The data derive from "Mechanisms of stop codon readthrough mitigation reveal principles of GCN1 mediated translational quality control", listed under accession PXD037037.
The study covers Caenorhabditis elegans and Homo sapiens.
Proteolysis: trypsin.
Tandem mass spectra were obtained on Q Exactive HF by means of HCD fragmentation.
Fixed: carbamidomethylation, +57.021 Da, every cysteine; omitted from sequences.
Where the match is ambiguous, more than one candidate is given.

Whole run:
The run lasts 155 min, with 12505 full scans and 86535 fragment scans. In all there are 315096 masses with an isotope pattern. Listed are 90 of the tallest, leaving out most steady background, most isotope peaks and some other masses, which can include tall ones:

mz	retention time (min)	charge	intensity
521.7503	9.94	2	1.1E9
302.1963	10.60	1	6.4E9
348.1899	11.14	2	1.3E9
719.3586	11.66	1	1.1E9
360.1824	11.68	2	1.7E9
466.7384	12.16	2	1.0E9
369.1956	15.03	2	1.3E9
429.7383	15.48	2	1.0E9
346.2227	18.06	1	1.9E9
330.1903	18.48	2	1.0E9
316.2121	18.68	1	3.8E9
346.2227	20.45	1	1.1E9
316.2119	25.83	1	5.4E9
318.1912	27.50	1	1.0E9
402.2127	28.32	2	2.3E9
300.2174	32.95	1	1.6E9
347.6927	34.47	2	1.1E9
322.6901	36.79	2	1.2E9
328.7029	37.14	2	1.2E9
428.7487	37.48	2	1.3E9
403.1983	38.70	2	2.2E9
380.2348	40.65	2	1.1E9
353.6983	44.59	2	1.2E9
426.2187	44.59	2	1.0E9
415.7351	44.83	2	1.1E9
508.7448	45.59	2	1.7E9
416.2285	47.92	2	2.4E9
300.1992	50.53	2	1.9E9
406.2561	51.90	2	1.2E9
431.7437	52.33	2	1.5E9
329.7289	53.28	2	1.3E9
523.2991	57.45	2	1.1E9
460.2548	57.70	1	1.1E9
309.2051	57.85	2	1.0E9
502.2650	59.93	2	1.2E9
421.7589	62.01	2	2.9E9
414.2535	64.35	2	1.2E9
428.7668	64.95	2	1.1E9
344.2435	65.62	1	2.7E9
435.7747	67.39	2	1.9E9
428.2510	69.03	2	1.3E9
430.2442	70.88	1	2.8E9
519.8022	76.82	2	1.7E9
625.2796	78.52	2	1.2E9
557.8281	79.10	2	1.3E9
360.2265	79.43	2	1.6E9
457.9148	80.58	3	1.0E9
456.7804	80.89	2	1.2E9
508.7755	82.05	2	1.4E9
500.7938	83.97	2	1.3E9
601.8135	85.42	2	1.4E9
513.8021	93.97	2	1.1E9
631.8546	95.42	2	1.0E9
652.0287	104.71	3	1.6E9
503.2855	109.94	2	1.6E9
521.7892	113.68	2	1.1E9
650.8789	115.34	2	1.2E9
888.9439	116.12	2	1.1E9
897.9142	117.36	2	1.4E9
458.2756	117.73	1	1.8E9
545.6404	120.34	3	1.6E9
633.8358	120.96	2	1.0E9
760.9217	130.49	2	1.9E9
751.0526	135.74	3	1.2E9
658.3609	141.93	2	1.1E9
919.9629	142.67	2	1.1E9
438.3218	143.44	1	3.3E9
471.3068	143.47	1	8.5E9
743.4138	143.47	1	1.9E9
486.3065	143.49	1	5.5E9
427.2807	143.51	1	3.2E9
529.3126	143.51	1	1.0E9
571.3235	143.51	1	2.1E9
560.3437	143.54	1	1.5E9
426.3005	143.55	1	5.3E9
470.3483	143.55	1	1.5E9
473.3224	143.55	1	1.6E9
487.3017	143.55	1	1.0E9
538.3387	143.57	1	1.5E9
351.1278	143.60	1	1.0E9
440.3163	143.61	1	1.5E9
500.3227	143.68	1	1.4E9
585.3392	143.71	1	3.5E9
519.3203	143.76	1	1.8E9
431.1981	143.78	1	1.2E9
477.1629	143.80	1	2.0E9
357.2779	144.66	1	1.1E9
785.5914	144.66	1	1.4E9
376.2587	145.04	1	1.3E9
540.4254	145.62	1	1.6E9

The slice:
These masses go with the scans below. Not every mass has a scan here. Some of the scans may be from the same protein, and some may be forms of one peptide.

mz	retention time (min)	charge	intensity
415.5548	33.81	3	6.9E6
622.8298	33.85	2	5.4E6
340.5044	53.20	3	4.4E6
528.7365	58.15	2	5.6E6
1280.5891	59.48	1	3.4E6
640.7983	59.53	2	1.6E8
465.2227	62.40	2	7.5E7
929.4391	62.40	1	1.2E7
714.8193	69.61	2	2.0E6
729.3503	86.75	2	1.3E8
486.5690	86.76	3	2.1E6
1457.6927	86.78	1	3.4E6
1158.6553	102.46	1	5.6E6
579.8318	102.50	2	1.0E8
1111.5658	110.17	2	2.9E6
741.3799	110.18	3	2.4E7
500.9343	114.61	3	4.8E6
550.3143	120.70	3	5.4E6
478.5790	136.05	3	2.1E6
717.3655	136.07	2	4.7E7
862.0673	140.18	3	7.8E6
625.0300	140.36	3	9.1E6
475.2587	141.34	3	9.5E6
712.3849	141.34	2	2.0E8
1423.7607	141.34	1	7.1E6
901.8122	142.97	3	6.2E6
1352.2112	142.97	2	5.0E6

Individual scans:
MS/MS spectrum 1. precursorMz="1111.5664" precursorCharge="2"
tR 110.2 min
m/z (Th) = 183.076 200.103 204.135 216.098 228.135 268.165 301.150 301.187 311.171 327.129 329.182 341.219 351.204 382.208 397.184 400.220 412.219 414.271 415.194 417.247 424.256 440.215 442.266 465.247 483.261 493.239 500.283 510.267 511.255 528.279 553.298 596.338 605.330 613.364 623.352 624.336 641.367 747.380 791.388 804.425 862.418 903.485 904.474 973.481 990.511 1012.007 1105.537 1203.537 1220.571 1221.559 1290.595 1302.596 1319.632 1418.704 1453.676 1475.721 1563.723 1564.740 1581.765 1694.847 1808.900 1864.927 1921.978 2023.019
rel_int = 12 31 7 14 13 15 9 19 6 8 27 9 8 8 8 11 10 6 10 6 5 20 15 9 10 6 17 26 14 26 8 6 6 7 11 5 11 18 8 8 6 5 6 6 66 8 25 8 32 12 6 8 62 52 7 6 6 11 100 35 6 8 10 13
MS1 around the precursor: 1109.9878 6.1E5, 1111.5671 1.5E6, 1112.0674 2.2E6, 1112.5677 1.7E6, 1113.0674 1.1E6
Assigned peaks: 183.08 -> b2-NH3; 200.10 -> b2; 204.14 -> y2; 216.10 -> internal-TGG; 228.14 -> internal-GGL; 301.15 -> b3; 329.18 -> internal-TGGL; 341.22 -> internal-GGLI; 351.20 -> y3; 397.18 -> b5-H2O; 415.19 -> b5; 465.25 -> y4; 500.28 -> a6; 510.27 -> b6-H2O; 511.26 -> b6-NH3; 528.28 -> b6; 613.36 -> a7; 623.35 -> b7-H2O; 624.34 -> b7-NH3; 641.37 -> b7; 747.38 -> y7; 791.39 -> y14++; 804.43 -> b8; 903.49 -> b9; 904.47 -> y16++; 973.48 -> y9-NH3; 990.51 -> y9; 1012.01 -> y19++; 1105.54 -> y10; 1203.54 -> y11-NH3; 1220.57 -> y11; 1319.63 -> b13; 1418.70 -> y13; 1564.74 -> y14-NH3; 1581.77 -> y14; 1694.85 -> y15; 1921.98 -> y18; 2023.02 -> y19
Candidate peptides: {"AQTGGLIYVVDDSRPANNFGK": 0.99}

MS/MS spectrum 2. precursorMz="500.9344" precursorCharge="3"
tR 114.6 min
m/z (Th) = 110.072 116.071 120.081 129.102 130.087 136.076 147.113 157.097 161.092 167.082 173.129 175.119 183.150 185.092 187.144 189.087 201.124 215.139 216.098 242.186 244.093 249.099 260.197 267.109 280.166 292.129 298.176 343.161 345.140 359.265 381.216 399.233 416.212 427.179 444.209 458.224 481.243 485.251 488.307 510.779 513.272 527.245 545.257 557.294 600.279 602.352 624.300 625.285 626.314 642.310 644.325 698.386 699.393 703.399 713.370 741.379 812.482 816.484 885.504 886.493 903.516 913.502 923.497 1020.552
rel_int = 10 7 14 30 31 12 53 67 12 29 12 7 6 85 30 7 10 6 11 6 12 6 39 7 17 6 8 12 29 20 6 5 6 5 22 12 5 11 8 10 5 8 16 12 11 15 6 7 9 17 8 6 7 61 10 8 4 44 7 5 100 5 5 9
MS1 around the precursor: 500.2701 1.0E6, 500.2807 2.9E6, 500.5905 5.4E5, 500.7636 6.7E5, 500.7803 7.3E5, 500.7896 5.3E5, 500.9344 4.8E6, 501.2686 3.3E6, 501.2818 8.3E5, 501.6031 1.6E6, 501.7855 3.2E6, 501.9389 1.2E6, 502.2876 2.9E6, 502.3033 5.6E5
Assigned peaks: 110.07 -> immonium H; 120.08 -> immonium F; 136.08 -> immonium Y; 175.12 -> y1; 187.14 -> a2; 215.14 -> b2; 292.13 -> y4-NH3++; 481.24 -> b4; 485.25 -> y3; 510.78 -> y8++; 600.28 -> y4; 923.50 -> y7; 1020.55 -> y8
Candidate peptides: {"TIEHPPIIDFYR": 0.90}

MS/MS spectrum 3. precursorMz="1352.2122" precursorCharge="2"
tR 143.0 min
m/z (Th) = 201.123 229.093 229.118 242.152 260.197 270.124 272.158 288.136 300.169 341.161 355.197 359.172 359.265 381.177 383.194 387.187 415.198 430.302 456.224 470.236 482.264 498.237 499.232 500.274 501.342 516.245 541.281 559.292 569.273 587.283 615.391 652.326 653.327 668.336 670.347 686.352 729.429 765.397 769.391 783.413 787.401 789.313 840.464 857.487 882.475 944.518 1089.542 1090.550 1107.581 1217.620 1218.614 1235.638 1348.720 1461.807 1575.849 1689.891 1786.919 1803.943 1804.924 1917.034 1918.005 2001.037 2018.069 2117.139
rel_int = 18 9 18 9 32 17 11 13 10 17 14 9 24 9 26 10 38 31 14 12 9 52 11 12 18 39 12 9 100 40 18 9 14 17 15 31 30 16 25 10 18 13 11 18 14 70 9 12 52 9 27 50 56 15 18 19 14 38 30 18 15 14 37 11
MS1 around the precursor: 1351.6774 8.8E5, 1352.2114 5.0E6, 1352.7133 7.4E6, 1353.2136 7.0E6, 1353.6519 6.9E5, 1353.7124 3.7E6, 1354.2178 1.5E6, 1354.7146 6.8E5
Assigned peaks: 201.12 -> a2; 229.09 -> internal-NN; 229.12 -> b2; 242.15 -> internal-IQ; 260.20 -> y2; 270.12 -> internal-WT-H2O; 272.16 -> internal-TAV; 288.14 -> internal-WT; 300.17 -> internal-LW; 341.16 -> internal-WTA-H2O; 359.17 -> internal-WTA; 359.27 -> y3; 415.20 -> b3; 430.30 -> y4; 498.24 -> b4-H2O; 501.34 -> y5; 516.25 -> b4; 559.29 -> a5; 569.27 -> b5-H2O; 587.28 -> b5; 668.34 -> b6-H2O; 686.35 -> b6; 729.43 -> y7; 769.39 -> b7-H2O; 787.40 -> b7; 840.46 -> y8-NH3; 857.49 -> y8; 882.48 -> b8-H2O; 944.52 -> y9; 1090.55 -> y10-NH3; 1107.58 -> y10; 1217.62 -> y11-H2O; 1218.61 -> y11-NH3; 1235.64 -> y11; 1348.72 -> y12; 1461.81 -> y13; 1575.85 -> y14; 1689.89 -> y15; 1786.92 -> y16-NH3; 1803.94 -> y16; 1917.03 -> y17; 2001.04 -> y18-NH3; 2018.07 -> y18; 2117.14 -> y19
Candidate peptides: {"DLWTAVTLNNNIIQYSQNNAAVLK": 0.99}

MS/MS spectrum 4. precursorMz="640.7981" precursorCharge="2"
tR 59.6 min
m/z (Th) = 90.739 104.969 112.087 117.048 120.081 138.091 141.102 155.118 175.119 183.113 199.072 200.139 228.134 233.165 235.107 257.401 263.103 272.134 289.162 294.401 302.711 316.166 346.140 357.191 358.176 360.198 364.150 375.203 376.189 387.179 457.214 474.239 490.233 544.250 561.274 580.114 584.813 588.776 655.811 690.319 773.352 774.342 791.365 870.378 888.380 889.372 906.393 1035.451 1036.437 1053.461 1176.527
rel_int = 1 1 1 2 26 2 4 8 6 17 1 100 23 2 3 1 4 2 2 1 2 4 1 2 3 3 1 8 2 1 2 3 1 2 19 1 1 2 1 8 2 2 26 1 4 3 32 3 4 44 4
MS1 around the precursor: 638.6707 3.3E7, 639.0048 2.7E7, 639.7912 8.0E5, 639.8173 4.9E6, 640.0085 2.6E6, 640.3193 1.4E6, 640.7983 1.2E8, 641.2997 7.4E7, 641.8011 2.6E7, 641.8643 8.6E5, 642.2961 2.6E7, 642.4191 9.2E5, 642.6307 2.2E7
Assigned peaks: 112.09 -> immonium R-NH3; 120.08 -> immonium F; 175.12 -> y1; 200.14 -> a2; 228.13 -> b2; 235.11 -> internal-FD-CO; 263.10 -> internal-FD; 272.13 -> y2-NH3; 289.16 -> y2; 346.14 -> internal-FDT-H2O; 357.19 -> b3-H2O; 358.18 -> b3-NH3; 360.20 -> y3; 364.15 -> internal-FDT; 375.20 -> b3; 376.19 -> internal-LFD; 387.18 -> y7-H2O++; 457.21 -> y4-NH3; 474.24 -> y4; 490.23 -> b4; 544.25 -> y5-NH3; 561.27 -> y5; 690.32 -> y6; 773.35 -> y7-H2O; 774.34 -> y7-NH3; 791.37 -> y7; 888.38 -> y8-H2O; 889.37 -> y8-NH3; 906.39 -> y8; 1035.45 -> y9-H2O; 1036.44 -> y9-NH3; 1053.46 -> y9
Candidate peptides: {"NLFDTESNANR": 0.99}

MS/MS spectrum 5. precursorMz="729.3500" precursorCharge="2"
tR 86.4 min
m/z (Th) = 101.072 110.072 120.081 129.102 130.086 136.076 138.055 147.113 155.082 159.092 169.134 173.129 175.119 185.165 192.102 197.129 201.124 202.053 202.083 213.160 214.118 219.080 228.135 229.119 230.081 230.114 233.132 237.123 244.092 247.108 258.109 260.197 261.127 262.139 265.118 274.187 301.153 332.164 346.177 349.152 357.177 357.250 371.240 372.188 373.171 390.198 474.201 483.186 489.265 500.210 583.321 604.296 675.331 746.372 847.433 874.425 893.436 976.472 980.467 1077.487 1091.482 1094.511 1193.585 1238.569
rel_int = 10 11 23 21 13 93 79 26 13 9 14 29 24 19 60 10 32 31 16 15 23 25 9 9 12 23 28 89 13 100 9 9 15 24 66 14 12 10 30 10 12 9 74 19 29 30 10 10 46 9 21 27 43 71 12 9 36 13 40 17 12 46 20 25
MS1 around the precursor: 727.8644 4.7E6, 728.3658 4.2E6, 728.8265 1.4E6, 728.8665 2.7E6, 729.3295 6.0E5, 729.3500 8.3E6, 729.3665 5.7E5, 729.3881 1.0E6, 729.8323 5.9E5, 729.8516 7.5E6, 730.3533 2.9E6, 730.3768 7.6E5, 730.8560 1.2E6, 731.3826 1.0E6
Assigned peaks: 101.07 -> immonium Q; 120.08 -> immonium F; 129.10 -> y1-H2O; 130.09 -> y1-NH3; 136.08 -> immonium Y; 147.11 -> y1; 173.13 -> internal-TV-CO; 201.12 -> internal-TV; 202.08 -> internal-NS; 214.12 -> internal-VN; 228.14 -> internal-VQ; 237.12 -> a2; 244.09 -> internal-QD; 247.11 -> b2-H2O; 258.11 -> internal-AAD; 262.14 -> y2; 265.12 -> b2; 301.15 -> internal-VNS; 346.18 -> b3-H2O; 349.15 -> internal-NSF; 357.18 -> internal-AADV; 372.19 -> y3-H2O; 373.17 -> y3-NH3; 390.20 -> y3; 489.27 -> y4; 604.30 -> y5; 675.33 -> y6; 746.37 -> y7; 893.44 -> y8; 980.47 -> y9; 1077.49 -> y10-NH3; 1094.51 -> y10; 1193.59 -> y11
Candidate peptides: {"YTVNSFAADVQDK": 0.99}

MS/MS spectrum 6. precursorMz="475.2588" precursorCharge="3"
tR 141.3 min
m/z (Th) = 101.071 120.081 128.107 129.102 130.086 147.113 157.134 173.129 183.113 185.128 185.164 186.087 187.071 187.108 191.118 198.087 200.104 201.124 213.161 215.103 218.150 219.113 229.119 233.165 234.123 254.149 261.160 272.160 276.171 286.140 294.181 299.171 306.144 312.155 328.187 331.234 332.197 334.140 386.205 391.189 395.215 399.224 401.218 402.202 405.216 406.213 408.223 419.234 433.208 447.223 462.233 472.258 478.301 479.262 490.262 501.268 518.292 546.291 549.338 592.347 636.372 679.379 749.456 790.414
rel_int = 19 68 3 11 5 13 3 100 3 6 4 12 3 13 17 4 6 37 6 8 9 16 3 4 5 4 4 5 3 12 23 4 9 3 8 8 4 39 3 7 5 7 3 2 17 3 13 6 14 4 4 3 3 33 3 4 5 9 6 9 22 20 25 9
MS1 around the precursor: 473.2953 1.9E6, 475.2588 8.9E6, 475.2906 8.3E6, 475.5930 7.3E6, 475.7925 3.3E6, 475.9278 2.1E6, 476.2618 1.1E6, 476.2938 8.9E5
Assigned peaks: 101.07 -> immonium Q; 120.08 -> immonium F; 129.10 -> y1-H2O; 130.09 -> y1-NH3; 147.11 -> y1; 157.13 -> internal-LA-CO; 173.13 -> internal-SI-CO; 183.11 -> internal-SI-H2O; 185.13 -> internal-LA; 185.16 -> internal-VL-CO; 186.09 -> internal-AN; 187.07 -> internal-AD; 187.11 -> internal-DV-CO; 191.12 -> a2; 200.10 -> internal-AQ; 201.12 -> internal-SI; 213.16 -> internal-VL; 215.10 -> internal-DV; 219.11 -> b2; 254.15 -> internal-SIA-H2O; 272.16 -> internal-SIA; 276.17 -> y2-H2O; 286.14 -> internal-ADV; 294.18 -> y2; 299.17 -> internal-IAN; 306.14 -> a3; 328.19 -> internal-DVL; 334.14 -> b3; 386.21 -> internal-SIAN; 395.22 -> y7-H2O++; 399.22 -> internal-ADVL; 405.22 -> a4; 408.22 -> y3; 433.21 -> b4; 462.23 -> y4-NH3; 479.26 -> y4; 546.29 -> b5; 592.35 -> y5; 679.38 -> y6; 790.41 -> y7-NH3
Candidate peptides: {"FADVLAQSIANFK": 0.99}

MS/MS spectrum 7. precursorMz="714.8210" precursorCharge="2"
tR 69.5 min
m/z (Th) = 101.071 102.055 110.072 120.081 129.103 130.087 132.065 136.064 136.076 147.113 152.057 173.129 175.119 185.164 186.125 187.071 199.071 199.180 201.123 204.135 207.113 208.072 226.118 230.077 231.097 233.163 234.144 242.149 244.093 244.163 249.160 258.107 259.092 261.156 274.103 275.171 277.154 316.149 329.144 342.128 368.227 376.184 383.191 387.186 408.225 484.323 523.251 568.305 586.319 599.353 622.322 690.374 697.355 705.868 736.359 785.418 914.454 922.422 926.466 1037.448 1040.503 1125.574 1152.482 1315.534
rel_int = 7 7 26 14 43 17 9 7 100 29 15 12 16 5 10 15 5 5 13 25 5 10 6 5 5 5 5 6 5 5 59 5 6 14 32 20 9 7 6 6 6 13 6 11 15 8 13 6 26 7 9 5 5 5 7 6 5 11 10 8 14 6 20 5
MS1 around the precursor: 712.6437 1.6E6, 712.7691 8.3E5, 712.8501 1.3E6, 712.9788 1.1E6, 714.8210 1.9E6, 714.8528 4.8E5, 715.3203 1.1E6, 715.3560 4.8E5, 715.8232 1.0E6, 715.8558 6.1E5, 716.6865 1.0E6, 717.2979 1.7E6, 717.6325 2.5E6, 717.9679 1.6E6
Assigned peaks: 102.06 -> immonium E; 120.08 -> immonium F; 129.10 -> y1-H2O; 130.09 -> y1-NH3; 136.08 -> immonium Y; 147.11 -> y1; 249.16 -> a2; 261.16 -> y2; 277.15 -> b2; 329.14 -> internal-NVD; 408.23 -> y3; 523.25 -> y4; 622.32 -> y5; 736.36 -> y6; 922.42 -> y8; 1037.45 -> y9; 1152.48 -> y10; 1315.53 -> y11
Candidate peptides: {"LYDDGENVDFNK": 0.99}

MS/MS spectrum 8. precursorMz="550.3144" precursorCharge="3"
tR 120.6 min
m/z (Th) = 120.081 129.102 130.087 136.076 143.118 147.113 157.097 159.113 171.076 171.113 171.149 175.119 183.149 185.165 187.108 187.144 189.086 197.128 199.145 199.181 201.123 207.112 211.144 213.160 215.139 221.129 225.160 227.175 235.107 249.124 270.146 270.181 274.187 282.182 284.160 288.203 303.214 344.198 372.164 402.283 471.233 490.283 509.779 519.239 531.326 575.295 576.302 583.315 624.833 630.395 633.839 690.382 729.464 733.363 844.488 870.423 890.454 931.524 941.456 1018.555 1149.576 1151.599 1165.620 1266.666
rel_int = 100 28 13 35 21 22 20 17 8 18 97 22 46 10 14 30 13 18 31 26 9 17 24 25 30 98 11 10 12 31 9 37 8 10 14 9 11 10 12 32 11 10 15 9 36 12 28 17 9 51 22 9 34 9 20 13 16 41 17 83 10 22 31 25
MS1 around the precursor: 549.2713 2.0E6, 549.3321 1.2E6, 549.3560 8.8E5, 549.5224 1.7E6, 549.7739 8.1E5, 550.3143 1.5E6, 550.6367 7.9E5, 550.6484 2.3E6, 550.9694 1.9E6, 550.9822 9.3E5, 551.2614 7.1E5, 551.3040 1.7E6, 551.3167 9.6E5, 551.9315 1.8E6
Assigned peaks: 120.08 -> immonium F; 129.10 -> a2; 130.09 -> y1-NH3; 143.12 -> internal-GI-CO; 147.11 -> y1; 157.10 -> b2; 171.11 -> internal-GI; 171.15 -> internal-VV-CO; 187.14 -> internal-IT-CO; 197.13 -> internal-IT-H2O; 199.15 -> internal-VV; 199.18 -> internal-II-CO; 207.11 -> internal-FS-CO; 215.14 -> internal-IT; 221.13 -> internal-TF-CO; 227.18 -> internal-II; 235.11 -> internal-FS; 249.12 -> internal-TF; 270.18 -> b3; 303.21 -> y2; 402.28 -> y3; 509.78 -> y9++; 531.33 -> y4; 583.32 -> y10++; 624.83 -> y11-H2O++; 630.40 -> y5; 633.84 -> y11++; 690.38 -> y12++; 729.46 -> y6; 844.49 -> y7; 931.52 -> y8; 1018.56 -> y9; 1165.62 -> y10; 1266.67 -> y11
Candidate peptides: {"VGIITFSSDVVEVRK": 0.99}

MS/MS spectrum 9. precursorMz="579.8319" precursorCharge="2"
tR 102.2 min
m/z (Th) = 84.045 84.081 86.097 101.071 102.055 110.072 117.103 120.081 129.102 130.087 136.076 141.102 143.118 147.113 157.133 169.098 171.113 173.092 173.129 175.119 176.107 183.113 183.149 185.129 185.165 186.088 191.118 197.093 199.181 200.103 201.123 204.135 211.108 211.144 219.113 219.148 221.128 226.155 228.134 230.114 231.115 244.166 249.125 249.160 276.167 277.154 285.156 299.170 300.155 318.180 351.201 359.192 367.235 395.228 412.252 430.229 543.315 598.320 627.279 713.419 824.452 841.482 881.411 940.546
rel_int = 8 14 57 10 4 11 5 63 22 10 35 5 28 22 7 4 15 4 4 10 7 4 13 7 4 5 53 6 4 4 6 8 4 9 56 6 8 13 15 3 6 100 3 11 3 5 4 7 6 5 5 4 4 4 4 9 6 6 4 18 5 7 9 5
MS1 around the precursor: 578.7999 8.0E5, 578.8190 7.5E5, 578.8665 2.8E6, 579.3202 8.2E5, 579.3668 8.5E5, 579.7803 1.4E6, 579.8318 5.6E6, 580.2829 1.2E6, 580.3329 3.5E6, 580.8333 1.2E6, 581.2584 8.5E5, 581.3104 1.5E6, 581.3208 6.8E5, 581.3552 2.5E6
Assigned peaks: 84.05 -> immonium Q-NH3; 84.08 -> immonium K-NH3; 86.10 -> immonium L/I; 101.07 -> immonium Q; 120.08 -> immonium F; 129.10 -> y1-H2O; 130.09 -> y1-NH3; 143.12 -> internal-GL-CO; 147.11 -> y1; 157.13 -> internal-IA-CO; 171.11 -> internal-GL; 185.13 -> internal-IA; 186.09 -> internal-QG; 191.12 -> a2; 219.11 -> b2; 226.16 -> y2-H2O; 228.13 -> internal-VQ; 244.17 -> y2; 285.16 -> internal-VQG; 299.17 -> internal-QGL; 300.16 -> internal-IAD; 318.18 -> b3; 359.19 -> y3; 412.25 -> internal-QGLI; 430.23 -> y4; 543.32 -> y5; 713.42 -> y7; 824.45 -> y8-NH3; 841.48 -> y8; 940.55 -> y9
Candidate peptides: {"AFVQGLIADPK": 0.99}

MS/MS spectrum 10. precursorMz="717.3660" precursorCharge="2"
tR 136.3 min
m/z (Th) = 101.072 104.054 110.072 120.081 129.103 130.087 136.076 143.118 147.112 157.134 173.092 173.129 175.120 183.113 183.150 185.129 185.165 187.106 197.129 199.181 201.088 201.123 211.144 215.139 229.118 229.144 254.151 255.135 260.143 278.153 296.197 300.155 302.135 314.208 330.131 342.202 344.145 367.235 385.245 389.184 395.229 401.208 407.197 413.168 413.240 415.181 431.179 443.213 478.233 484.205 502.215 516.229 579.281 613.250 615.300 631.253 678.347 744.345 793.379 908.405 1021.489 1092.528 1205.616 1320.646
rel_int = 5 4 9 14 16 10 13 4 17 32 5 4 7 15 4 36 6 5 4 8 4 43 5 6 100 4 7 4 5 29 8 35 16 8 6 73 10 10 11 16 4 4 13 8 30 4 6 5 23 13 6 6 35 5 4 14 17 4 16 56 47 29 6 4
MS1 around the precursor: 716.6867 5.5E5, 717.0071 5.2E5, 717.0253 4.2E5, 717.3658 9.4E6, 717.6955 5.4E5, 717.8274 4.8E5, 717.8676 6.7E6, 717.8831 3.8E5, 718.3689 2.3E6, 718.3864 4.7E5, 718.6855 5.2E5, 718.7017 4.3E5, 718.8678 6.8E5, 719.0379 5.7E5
Assigned peaks: 104.05 -> immonium M; 129.10 -> y1-H2O; 130.09 -> y1-NH3; 147.11 -> y1; 157.13 -> internal-LA-CO; 173.09 -> internal-TA; 185.13 -> internal-LA; 201.09 -> internal-AE; 201.12 -> a2; 229.12 -> b2; 260.14 -> y2-H2O; 278.15 -> y2; 300.16 -> internal-DLA; 302.14 -> internal-TAE; 314.21 -> a3; 330.13 -> internal-DDV; 342.20 -> b3; 344.15 -> internal-IDD; 385.25 -> a4; 389.18 -> y3-H2O; 395.23 -> b4-H2O; 407.20 -> y3; 413.24 -> b4; 415.18 -> internal-AIDD; 431.18 -> internal-DDVT; 443.21 -> internal-IDDV; 478.23 -> y4; 579.28 -> y5; 678.35 -> y6; 793.38 -> y7; 908.41 -> y8; 1021.49 -> y9; 1092.53 -> y10; 1205.62 -> y11; 1320.65 -> y12
Candidate peptides: {"LDLAIDDVTAEMK": 0.99}

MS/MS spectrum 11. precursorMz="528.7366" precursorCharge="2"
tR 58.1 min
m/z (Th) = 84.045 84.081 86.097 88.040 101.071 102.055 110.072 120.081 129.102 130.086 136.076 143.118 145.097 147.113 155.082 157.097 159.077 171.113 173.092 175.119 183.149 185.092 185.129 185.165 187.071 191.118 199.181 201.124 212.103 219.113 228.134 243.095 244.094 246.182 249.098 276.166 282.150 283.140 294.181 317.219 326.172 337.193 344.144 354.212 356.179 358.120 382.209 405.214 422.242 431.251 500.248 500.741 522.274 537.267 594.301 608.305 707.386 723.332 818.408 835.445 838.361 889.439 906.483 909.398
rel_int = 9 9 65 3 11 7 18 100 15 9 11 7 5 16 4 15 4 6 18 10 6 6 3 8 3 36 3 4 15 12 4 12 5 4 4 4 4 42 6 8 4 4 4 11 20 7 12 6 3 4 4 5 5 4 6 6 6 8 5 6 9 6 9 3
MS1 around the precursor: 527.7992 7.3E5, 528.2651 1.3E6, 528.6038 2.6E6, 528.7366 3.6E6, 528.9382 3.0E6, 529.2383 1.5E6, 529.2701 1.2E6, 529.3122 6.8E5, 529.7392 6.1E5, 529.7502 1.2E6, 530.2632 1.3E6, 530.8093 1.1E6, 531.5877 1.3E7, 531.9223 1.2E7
Assigned peaks: 84.05 -> immonium Q-NH3; 84.08 -> immonium K-NH3; 88.04 -> immonium D; 101.07 -> immonium Q; 120.08 -> immonium F; 129.10 -> y1-H2O; 130.09 -> y1-NH3; 147.11 -> y1; 191.12 -> a2; 219.11 -> b2; 294.18 -> y2; 405.21 -> y3-NH3; 422.24 -> y3; 537.27 -> y4; 608.31 -> y5; 723.33 -> y6; 838.36 -> y7; 909.40 -> y8
Candidate peptides: {"FADN[Deamidated]ADQFK": 0.99}

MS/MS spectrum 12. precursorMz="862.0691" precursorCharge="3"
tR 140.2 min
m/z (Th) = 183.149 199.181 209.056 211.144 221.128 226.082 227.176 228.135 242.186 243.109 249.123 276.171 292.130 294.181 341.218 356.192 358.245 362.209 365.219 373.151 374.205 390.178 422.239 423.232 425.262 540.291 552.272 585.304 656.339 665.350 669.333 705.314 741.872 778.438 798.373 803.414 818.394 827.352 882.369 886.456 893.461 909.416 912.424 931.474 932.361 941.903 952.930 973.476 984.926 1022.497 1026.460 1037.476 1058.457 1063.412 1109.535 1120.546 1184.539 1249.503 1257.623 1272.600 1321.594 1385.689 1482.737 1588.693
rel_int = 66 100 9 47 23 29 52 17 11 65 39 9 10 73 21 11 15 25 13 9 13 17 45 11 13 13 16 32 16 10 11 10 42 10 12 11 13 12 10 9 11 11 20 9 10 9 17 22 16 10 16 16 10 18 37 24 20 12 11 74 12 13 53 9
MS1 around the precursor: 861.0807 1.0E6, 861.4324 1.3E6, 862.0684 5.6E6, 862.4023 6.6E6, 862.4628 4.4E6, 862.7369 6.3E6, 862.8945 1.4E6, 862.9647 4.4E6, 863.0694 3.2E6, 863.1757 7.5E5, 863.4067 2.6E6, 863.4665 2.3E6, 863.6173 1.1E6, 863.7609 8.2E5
Assigned peaks: 199.18 -> a2; 227.18 -> b2; 276.17 -> y2-H2O; 292.13 -> internal-AYG; 294.18 -> y2; 341.22 -> b3; 356.19 -> internal-LNQ; 365.22 -> y3; 390.18 -> internal-NQF; 422.24 -> y4; 585.30 -> y5; 656.34 -> y6; 803.41 -> y7; 882.37 -> y15-NH3++; 952.93 -> y17-CH4SO++; 973.48 -> y9-CH4SO; 984.93 -> y17++; 1026.46 -> y18-CH4SO++; 1037.48 -> y9; 1058.46 -> y18++; 1120.55 -> y10-CH4SO; 1184.54 -> y10; 1321.59 -> y11
Candidate peptides: {"LLNQFSTQDDTHFSM[Oxidation]FAYGAFK": 0.99}
Likely also present: KLPIYSEDLIEEFK, 2+, precursor 862.46. Ions: 242.19 -> b2; 665.35 -> y5; 778.44 -> y6; 893.46 -> y7; 1022.50 -> y8; 1109.54 -> y9; 1272.60 -> y10; 1385.69 -> y11; 1482.74 -> y12

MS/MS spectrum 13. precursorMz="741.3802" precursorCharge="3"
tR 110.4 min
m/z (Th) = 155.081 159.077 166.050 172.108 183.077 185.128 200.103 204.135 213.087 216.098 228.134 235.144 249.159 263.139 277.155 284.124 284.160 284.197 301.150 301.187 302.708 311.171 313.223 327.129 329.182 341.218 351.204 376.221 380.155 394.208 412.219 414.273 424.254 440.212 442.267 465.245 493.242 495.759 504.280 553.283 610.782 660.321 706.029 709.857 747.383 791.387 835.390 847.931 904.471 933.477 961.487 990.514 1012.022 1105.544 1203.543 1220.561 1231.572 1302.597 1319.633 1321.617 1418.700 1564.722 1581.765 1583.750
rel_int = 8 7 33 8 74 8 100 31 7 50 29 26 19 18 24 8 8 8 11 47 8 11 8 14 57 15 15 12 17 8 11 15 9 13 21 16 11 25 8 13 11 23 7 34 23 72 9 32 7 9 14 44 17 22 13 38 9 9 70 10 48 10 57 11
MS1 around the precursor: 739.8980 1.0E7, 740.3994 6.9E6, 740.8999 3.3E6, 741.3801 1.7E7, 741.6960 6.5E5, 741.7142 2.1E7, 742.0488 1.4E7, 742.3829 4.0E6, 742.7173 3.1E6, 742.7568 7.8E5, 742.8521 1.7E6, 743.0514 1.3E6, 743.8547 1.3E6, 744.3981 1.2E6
Same neutral mass as scan 1, at another charge and at about the same time. The peaks in common include scan 1's y9, y10, y11, y13, y14, y14++, y16++ and y19++.
Assigned peaks: 159.08 -> internal-TG; 172.11 -> a2; 183.08 -> b2-NH3; 200.10 -> b2; 204.14 -> y2; 216.10 -> internal-TGG; 228.13 -> internal-GGL; 235.14 -> internal-YV-CO; 249.16 -> internal-IY-CO; 263.14 -> internal-YV; 277.16 -> internal-IY; 284.12 -> b3-NH3; 284.20 -> internal-GLI; 301.15 -> b3; 329.18 -> internal-TGGL; 341.22 -> internal-GGLI; 351.20 -> y3; 376.22 -> internal-IYV; 465.25 -> y4; 495.76 -> y9++; 553.28 -> y10++; 610.78 -> y11++; 660.32 -> y12++; 709.86 -> y13++; 747.38 -> y7; 791.39 -> y14++; 847.93 -> y15++; 904.47 -> y16++; 961.49 -> y18++; 990.51 -> y9; 1012.02 -> y19++; 1105.54 -> y10; 1203.54 -> y11-NH3; 1220.56 -> y11; 1319.63 -> b13; 1418.70 -> y13; 1564.72 -> y14-NH3; 1581.77 -> y14
Candidate peptides: {"AQTGGLIYVVDDSRPANNFGK": 0.99}

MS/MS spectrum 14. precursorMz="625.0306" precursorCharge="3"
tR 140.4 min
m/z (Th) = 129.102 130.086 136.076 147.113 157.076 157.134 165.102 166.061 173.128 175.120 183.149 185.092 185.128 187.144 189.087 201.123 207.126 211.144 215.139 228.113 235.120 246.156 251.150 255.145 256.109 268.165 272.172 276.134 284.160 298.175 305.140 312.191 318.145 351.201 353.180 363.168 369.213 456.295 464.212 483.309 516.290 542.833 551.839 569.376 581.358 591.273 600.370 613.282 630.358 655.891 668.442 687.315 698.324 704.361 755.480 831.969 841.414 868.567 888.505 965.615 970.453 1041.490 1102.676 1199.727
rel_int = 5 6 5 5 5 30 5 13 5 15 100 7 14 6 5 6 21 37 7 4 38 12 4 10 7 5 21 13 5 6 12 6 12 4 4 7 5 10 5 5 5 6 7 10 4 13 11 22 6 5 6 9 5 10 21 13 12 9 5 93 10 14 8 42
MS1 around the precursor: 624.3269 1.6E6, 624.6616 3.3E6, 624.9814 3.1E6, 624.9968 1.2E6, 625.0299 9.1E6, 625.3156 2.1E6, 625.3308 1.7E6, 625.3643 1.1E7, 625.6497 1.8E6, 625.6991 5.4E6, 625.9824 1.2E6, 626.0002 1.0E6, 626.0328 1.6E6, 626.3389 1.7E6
Assigned peaks: 157.13 -> internal-IA-CO; 173.13 -> internal-LS-CO; 175.12 -> y1; 183.15 -> a2; 185.13 -> internal-IA; 187.14 -> internal-LT-CO; 189.09 -> internal-TS; 201.12 -> internal-LS; 207.13 -> internal-PH-CO; 211.14 -> b2; 215.14 -> internal-LT; 235.12 -> internal-PH; 255.15 -> y2-NH3; 272.17 -> y2; 276.13 -> internal-FQ; 298.18 -> internal-PLS; 312.19 -> b3; 363.17 -> internal-SFQ; 456.30 -> y4; 464.21 -> internal-TSFQ; 483.31 -> y9++; 542.83 -> y10-H2O++; 551.84 -> y10++; 569.38 -> y5; 600.37 -> y11++; 655.89 -> y12-NH3++; 668.44 -> y6; 755.48 -> y7; 831.97 -> y15++; 868.57 -> y8; 888.51 -> y16++; 965.62 -> y9; 1102.68 -> y10; 1199.73 -> y11
Candidate peptides: {"PLTSFQPHPLSVIAIPR": 0.99}

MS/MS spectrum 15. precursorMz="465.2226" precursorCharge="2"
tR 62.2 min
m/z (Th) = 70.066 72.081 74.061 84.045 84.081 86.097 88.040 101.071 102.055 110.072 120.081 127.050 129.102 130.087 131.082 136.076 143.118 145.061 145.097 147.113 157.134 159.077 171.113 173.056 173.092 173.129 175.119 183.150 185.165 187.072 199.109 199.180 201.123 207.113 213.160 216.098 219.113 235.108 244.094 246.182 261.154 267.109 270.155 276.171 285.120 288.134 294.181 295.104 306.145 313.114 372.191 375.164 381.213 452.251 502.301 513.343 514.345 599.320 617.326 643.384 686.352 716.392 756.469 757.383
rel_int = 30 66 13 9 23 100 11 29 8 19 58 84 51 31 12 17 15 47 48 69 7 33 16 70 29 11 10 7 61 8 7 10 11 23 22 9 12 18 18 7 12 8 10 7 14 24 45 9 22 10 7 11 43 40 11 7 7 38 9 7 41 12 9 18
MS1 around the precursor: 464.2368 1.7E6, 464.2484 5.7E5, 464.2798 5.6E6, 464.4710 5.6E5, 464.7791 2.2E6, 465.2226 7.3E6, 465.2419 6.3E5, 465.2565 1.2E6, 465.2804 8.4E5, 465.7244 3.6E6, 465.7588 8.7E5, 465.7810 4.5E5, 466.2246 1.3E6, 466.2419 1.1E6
Assigned peaks: 84.08 -> immonium K-NH3; 88.04 -> immonium D; 120.08 -> immonium F; 129.10 -> y1-H2O; 130.09 -> y1-NH3; 145.06 -> a2; 147.11 -> y1; 173.06 -> b2; 216.10 -> a3; 244.09 -> b3; 276.17 -> y2-H2O; 288.13 -> internal-ASF-H2O; 294.18 -> y2; 306.15 -> internal-ASF; 313.11 -> b4-H2O; 381.21 -> y3; 452.25 -> y4; 599.32 -> y5; 686.35 -> y6; 757.38 -> y7
Candidate peptides: {"GDASFASFK": 0.99}

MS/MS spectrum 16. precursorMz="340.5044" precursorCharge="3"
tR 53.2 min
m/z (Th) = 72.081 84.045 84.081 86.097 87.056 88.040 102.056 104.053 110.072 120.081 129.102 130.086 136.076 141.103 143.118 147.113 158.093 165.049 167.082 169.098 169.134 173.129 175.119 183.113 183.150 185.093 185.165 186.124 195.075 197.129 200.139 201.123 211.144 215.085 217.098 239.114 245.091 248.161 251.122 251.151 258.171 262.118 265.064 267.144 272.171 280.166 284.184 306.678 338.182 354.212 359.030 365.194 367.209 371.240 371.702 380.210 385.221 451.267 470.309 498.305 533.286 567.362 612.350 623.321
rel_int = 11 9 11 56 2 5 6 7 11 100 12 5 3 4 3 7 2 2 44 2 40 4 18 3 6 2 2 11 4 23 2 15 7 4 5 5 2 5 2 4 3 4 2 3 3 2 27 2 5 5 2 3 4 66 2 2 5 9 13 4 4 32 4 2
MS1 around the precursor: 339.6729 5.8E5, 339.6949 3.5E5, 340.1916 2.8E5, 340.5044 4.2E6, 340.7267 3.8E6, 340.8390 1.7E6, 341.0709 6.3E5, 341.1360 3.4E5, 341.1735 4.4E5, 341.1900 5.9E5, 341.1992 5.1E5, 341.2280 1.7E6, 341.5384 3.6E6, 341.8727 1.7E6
Assigned peaks: 84.05 -> immonium E-H2O; 84.08 -> immonium K-NH3; 86.10 -> immonium L/I; 87.06 -> immonium N; 102.06 -> a1; 104.05 -> immonium M; 110.07 -> immonium H; 120.08 -> immonium F; 129.10 -> y1-H2O; 130.09 -> y1-NH3; 147.11 -> y1; 248.16 -> y2; 306.68 -> y5++; 365.19 -> internal-NLH; 367.21 -> y3-H2O; 371.70 -> y6-NH3++; 380.21 -> y6++; 385.22 -> y3; 498.31 -> y4; 612.35 -> y5
Candidate peptides: {"EMFNLHTK": 0.99}

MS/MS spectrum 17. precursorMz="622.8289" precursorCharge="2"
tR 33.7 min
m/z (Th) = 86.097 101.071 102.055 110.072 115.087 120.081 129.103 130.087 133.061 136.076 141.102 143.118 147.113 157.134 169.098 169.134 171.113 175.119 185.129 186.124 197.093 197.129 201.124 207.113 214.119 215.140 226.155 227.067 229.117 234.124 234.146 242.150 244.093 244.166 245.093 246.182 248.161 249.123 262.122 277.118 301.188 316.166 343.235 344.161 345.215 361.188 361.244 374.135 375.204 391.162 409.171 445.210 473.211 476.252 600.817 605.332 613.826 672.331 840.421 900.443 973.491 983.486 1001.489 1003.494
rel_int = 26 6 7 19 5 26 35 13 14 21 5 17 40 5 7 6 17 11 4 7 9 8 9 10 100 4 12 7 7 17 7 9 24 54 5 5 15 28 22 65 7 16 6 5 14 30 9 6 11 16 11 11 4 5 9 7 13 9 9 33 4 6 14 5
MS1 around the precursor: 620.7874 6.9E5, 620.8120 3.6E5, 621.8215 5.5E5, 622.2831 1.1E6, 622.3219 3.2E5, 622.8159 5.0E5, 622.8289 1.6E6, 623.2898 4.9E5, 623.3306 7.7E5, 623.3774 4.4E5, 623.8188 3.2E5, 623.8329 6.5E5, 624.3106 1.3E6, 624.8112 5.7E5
Assigned peaks: 86.10 -> immonium L/I; 102.06 -> immonium E; 129.10 -> y1-H2O; 130.09 -> y1-NH3; 147.11 -> y1; 226.16 -> y2-H2O; 244.17 -> y2; 345.22 -> y3; 613.83 -> precursor-H2O++; 672.33 -> b6; 900.44 -> b8; 973.49 -> a9; 983.49 -> b9-H2O; 1001.49 -> b9
Candidate peptides: {"TERDAVIDTPK": 0.90}

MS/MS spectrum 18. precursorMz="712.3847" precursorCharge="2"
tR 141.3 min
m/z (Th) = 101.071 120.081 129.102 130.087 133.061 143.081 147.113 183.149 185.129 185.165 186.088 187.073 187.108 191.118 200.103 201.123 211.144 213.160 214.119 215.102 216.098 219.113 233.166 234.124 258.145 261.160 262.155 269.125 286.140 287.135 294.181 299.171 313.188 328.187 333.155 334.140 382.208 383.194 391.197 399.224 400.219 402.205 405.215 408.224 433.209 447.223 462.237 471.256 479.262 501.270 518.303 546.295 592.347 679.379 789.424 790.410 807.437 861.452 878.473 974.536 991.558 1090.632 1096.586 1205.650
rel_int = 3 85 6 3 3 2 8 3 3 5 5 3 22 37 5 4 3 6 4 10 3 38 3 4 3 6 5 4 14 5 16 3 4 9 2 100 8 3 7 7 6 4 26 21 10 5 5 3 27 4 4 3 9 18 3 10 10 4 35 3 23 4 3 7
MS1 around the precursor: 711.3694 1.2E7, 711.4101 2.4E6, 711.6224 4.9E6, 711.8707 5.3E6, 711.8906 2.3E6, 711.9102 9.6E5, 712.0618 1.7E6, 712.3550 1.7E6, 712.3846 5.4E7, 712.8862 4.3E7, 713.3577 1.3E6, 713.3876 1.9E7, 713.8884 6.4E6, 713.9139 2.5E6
Same neutral mass as scan 6, at another charge and at about the same time. Shared peaks include scan 6's b4, b5, y1, y2, y3, y4, y5 and y6.
Assigned peaks: 101.07 -> immonium Q; 120.08 -> immonium F; 129.10 -> y1-H2O; 130.09 -> y1-NH3; 147.11 -> y1; 185.13 -> internal-LA; 185.17 -> internal-VL-CO; 186.09 -> internal-AN; 187.07 -> internal-AD; 187.11 -> internal-DV-CO; 191.12 -> a2; 200.10 -> internal-AQ; 201.12 -> internal-SI; 213.16 -> internal-VL; 215.10 -> internal-DV; 216.10 -> internal-QS; 219.11 -> b2; 269.13 -> internal-AQS-H2O; 286.14 -> internal-ADV; 287.14 -> internal-AQS; 294.18 -> y2; 299.17 -> internal-IAN; 313.19 -> internal-LAQ; 328.19 -> internal-DVL; 333.16 -> internal-ANF; 334.14 -> b3; 391.20 -> y3-NH3; 399.22 -> internal-ADVL; 400.22 -> internal-LAQS; 405.22 -> a4; 408.22 -> y3; 433.21 -> b4; 462.24 -> y4-NH3; 479.26 -> y4; 546.30 -> b5; 592.35 -> y5; 679.38 -> y6; 789.42 -> y7-H2O; 790.41 -> y7-NH3; 807.44 -> y7; 861.45 -> y8-NH3; 878.47 -> y8; 974.54 -> y9-NH3; 991.56 -> y9; 1090.63 -> y10; 1205.65 -> y11
Candidate peptides: {"FADVLAQSIANFK": 0.99}

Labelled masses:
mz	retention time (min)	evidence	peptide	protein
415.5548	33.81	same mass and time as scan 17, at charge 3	TERDAVIDTPK	VWFA domain-containing protein (O76836)
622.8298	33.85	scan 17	TERDAVIDTPK	VWFA domain-containing protein (O76836)
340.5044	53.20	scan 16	EMFNLHTK	dhhc-1
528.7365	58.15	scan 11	FADN[Deamidated]ADQFK	VWFA domain-containing protein (O76836)
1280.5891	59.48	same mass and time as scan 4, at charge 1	NLFDTESNANR	VWFA domain-containing protein (O76836)
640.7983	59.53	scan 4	NLFDTESNANR	VWFA domain-containing protein (O76836)
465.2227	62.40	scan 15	GDASFASFK	VWFA domain-containing protein (O76836)
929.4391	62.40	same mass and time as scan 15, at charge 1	GDASFASFK	VWFA domain-containing protein (O76836)
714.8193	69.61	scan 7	LYDDGENVDFNK	dhhc-1
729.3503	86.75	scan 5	YTVNSFAADVQDK	VWFA domain-containing protein (O76836)
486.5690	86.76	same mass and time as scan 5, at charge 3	YTVNSFAADVQDK	VWFA domain-containing protein (O76836)
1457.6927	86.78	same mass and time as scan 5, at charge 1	YTVNSFAADVQDK	VWFA domain-containing protein (O76836)
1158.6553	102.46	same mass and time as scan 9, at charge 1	AFVQGLIADPK	VWFA domain-containing protein (O76836)
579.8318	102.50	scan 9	AFVQGLIADPK	VWFA domain-containing protein (O76836)
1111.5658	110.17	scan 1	AQTGGLIYVVDDSRPANNFGK	VWFA domain-containing protein (O76836)
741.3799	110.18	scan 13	AQTGGLIYVVDDSRPANNFGK	VWFA domain-containing protein (O76836)
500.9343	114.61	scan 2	TIEHPPIIDFYR	nkcc-1
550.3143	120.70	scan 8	VGIITFSSDVVEVRK	VWFA domain-containing protein (O76836)
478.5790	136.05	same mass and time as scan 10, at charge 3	LDLAIDDVTAEMK	VWFA domain-containing protein (O76836)
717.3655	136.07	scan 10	LDLAIDDVTAEMK	VWFA domain-containing protein (O76836)
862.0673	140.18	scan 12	LLNQFSTQDDTHFSM[Oxidation]FAYGAFK	VWFA domain-containing protein (O76836)
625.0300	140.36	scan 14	PLTSFQPHPLSVIAIPR	F44E2.4
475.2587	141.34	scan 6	FADVLAQSIANFK	VWFA domain-containing protein (O76836)
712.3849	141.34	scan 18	FADVLAQSIANFK	VWFA domain-containing protein (O76836)
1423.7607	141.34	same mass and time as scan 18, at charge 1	FADVLAQSIANFK	VWFA domain-containing protein (O76836)
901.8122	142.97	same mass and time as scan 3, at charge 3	DLWTAVTLNNNIIQYSQNNAAVLK	VWFA domain-containing protein (O76836)
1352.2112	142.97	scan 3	DLWTAVTLNNNIIQYSQNNAAVLK	VWFA domain-containing protein (O76836)

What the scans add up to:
- Scans 1, 3, 4, 5, 6, 8, 9, 10, 11, 12, 13, 15, 17 and 18: 12 peptides of VWFA domain-containing protein (CELE_T19D12.4, O76836). These scans cover residues 88-100, 240-248, 268-280, 374-384, 428-442, 477-487, 629-648, 660-672, 718-762 and 811-832 of its 1028 residues.
- Scans 7 and 16: 2 peptides of Palmitoyltransferase (dhhc-1, O62144). These scans cover residues 4-15 and 286-293 of its 295 residues.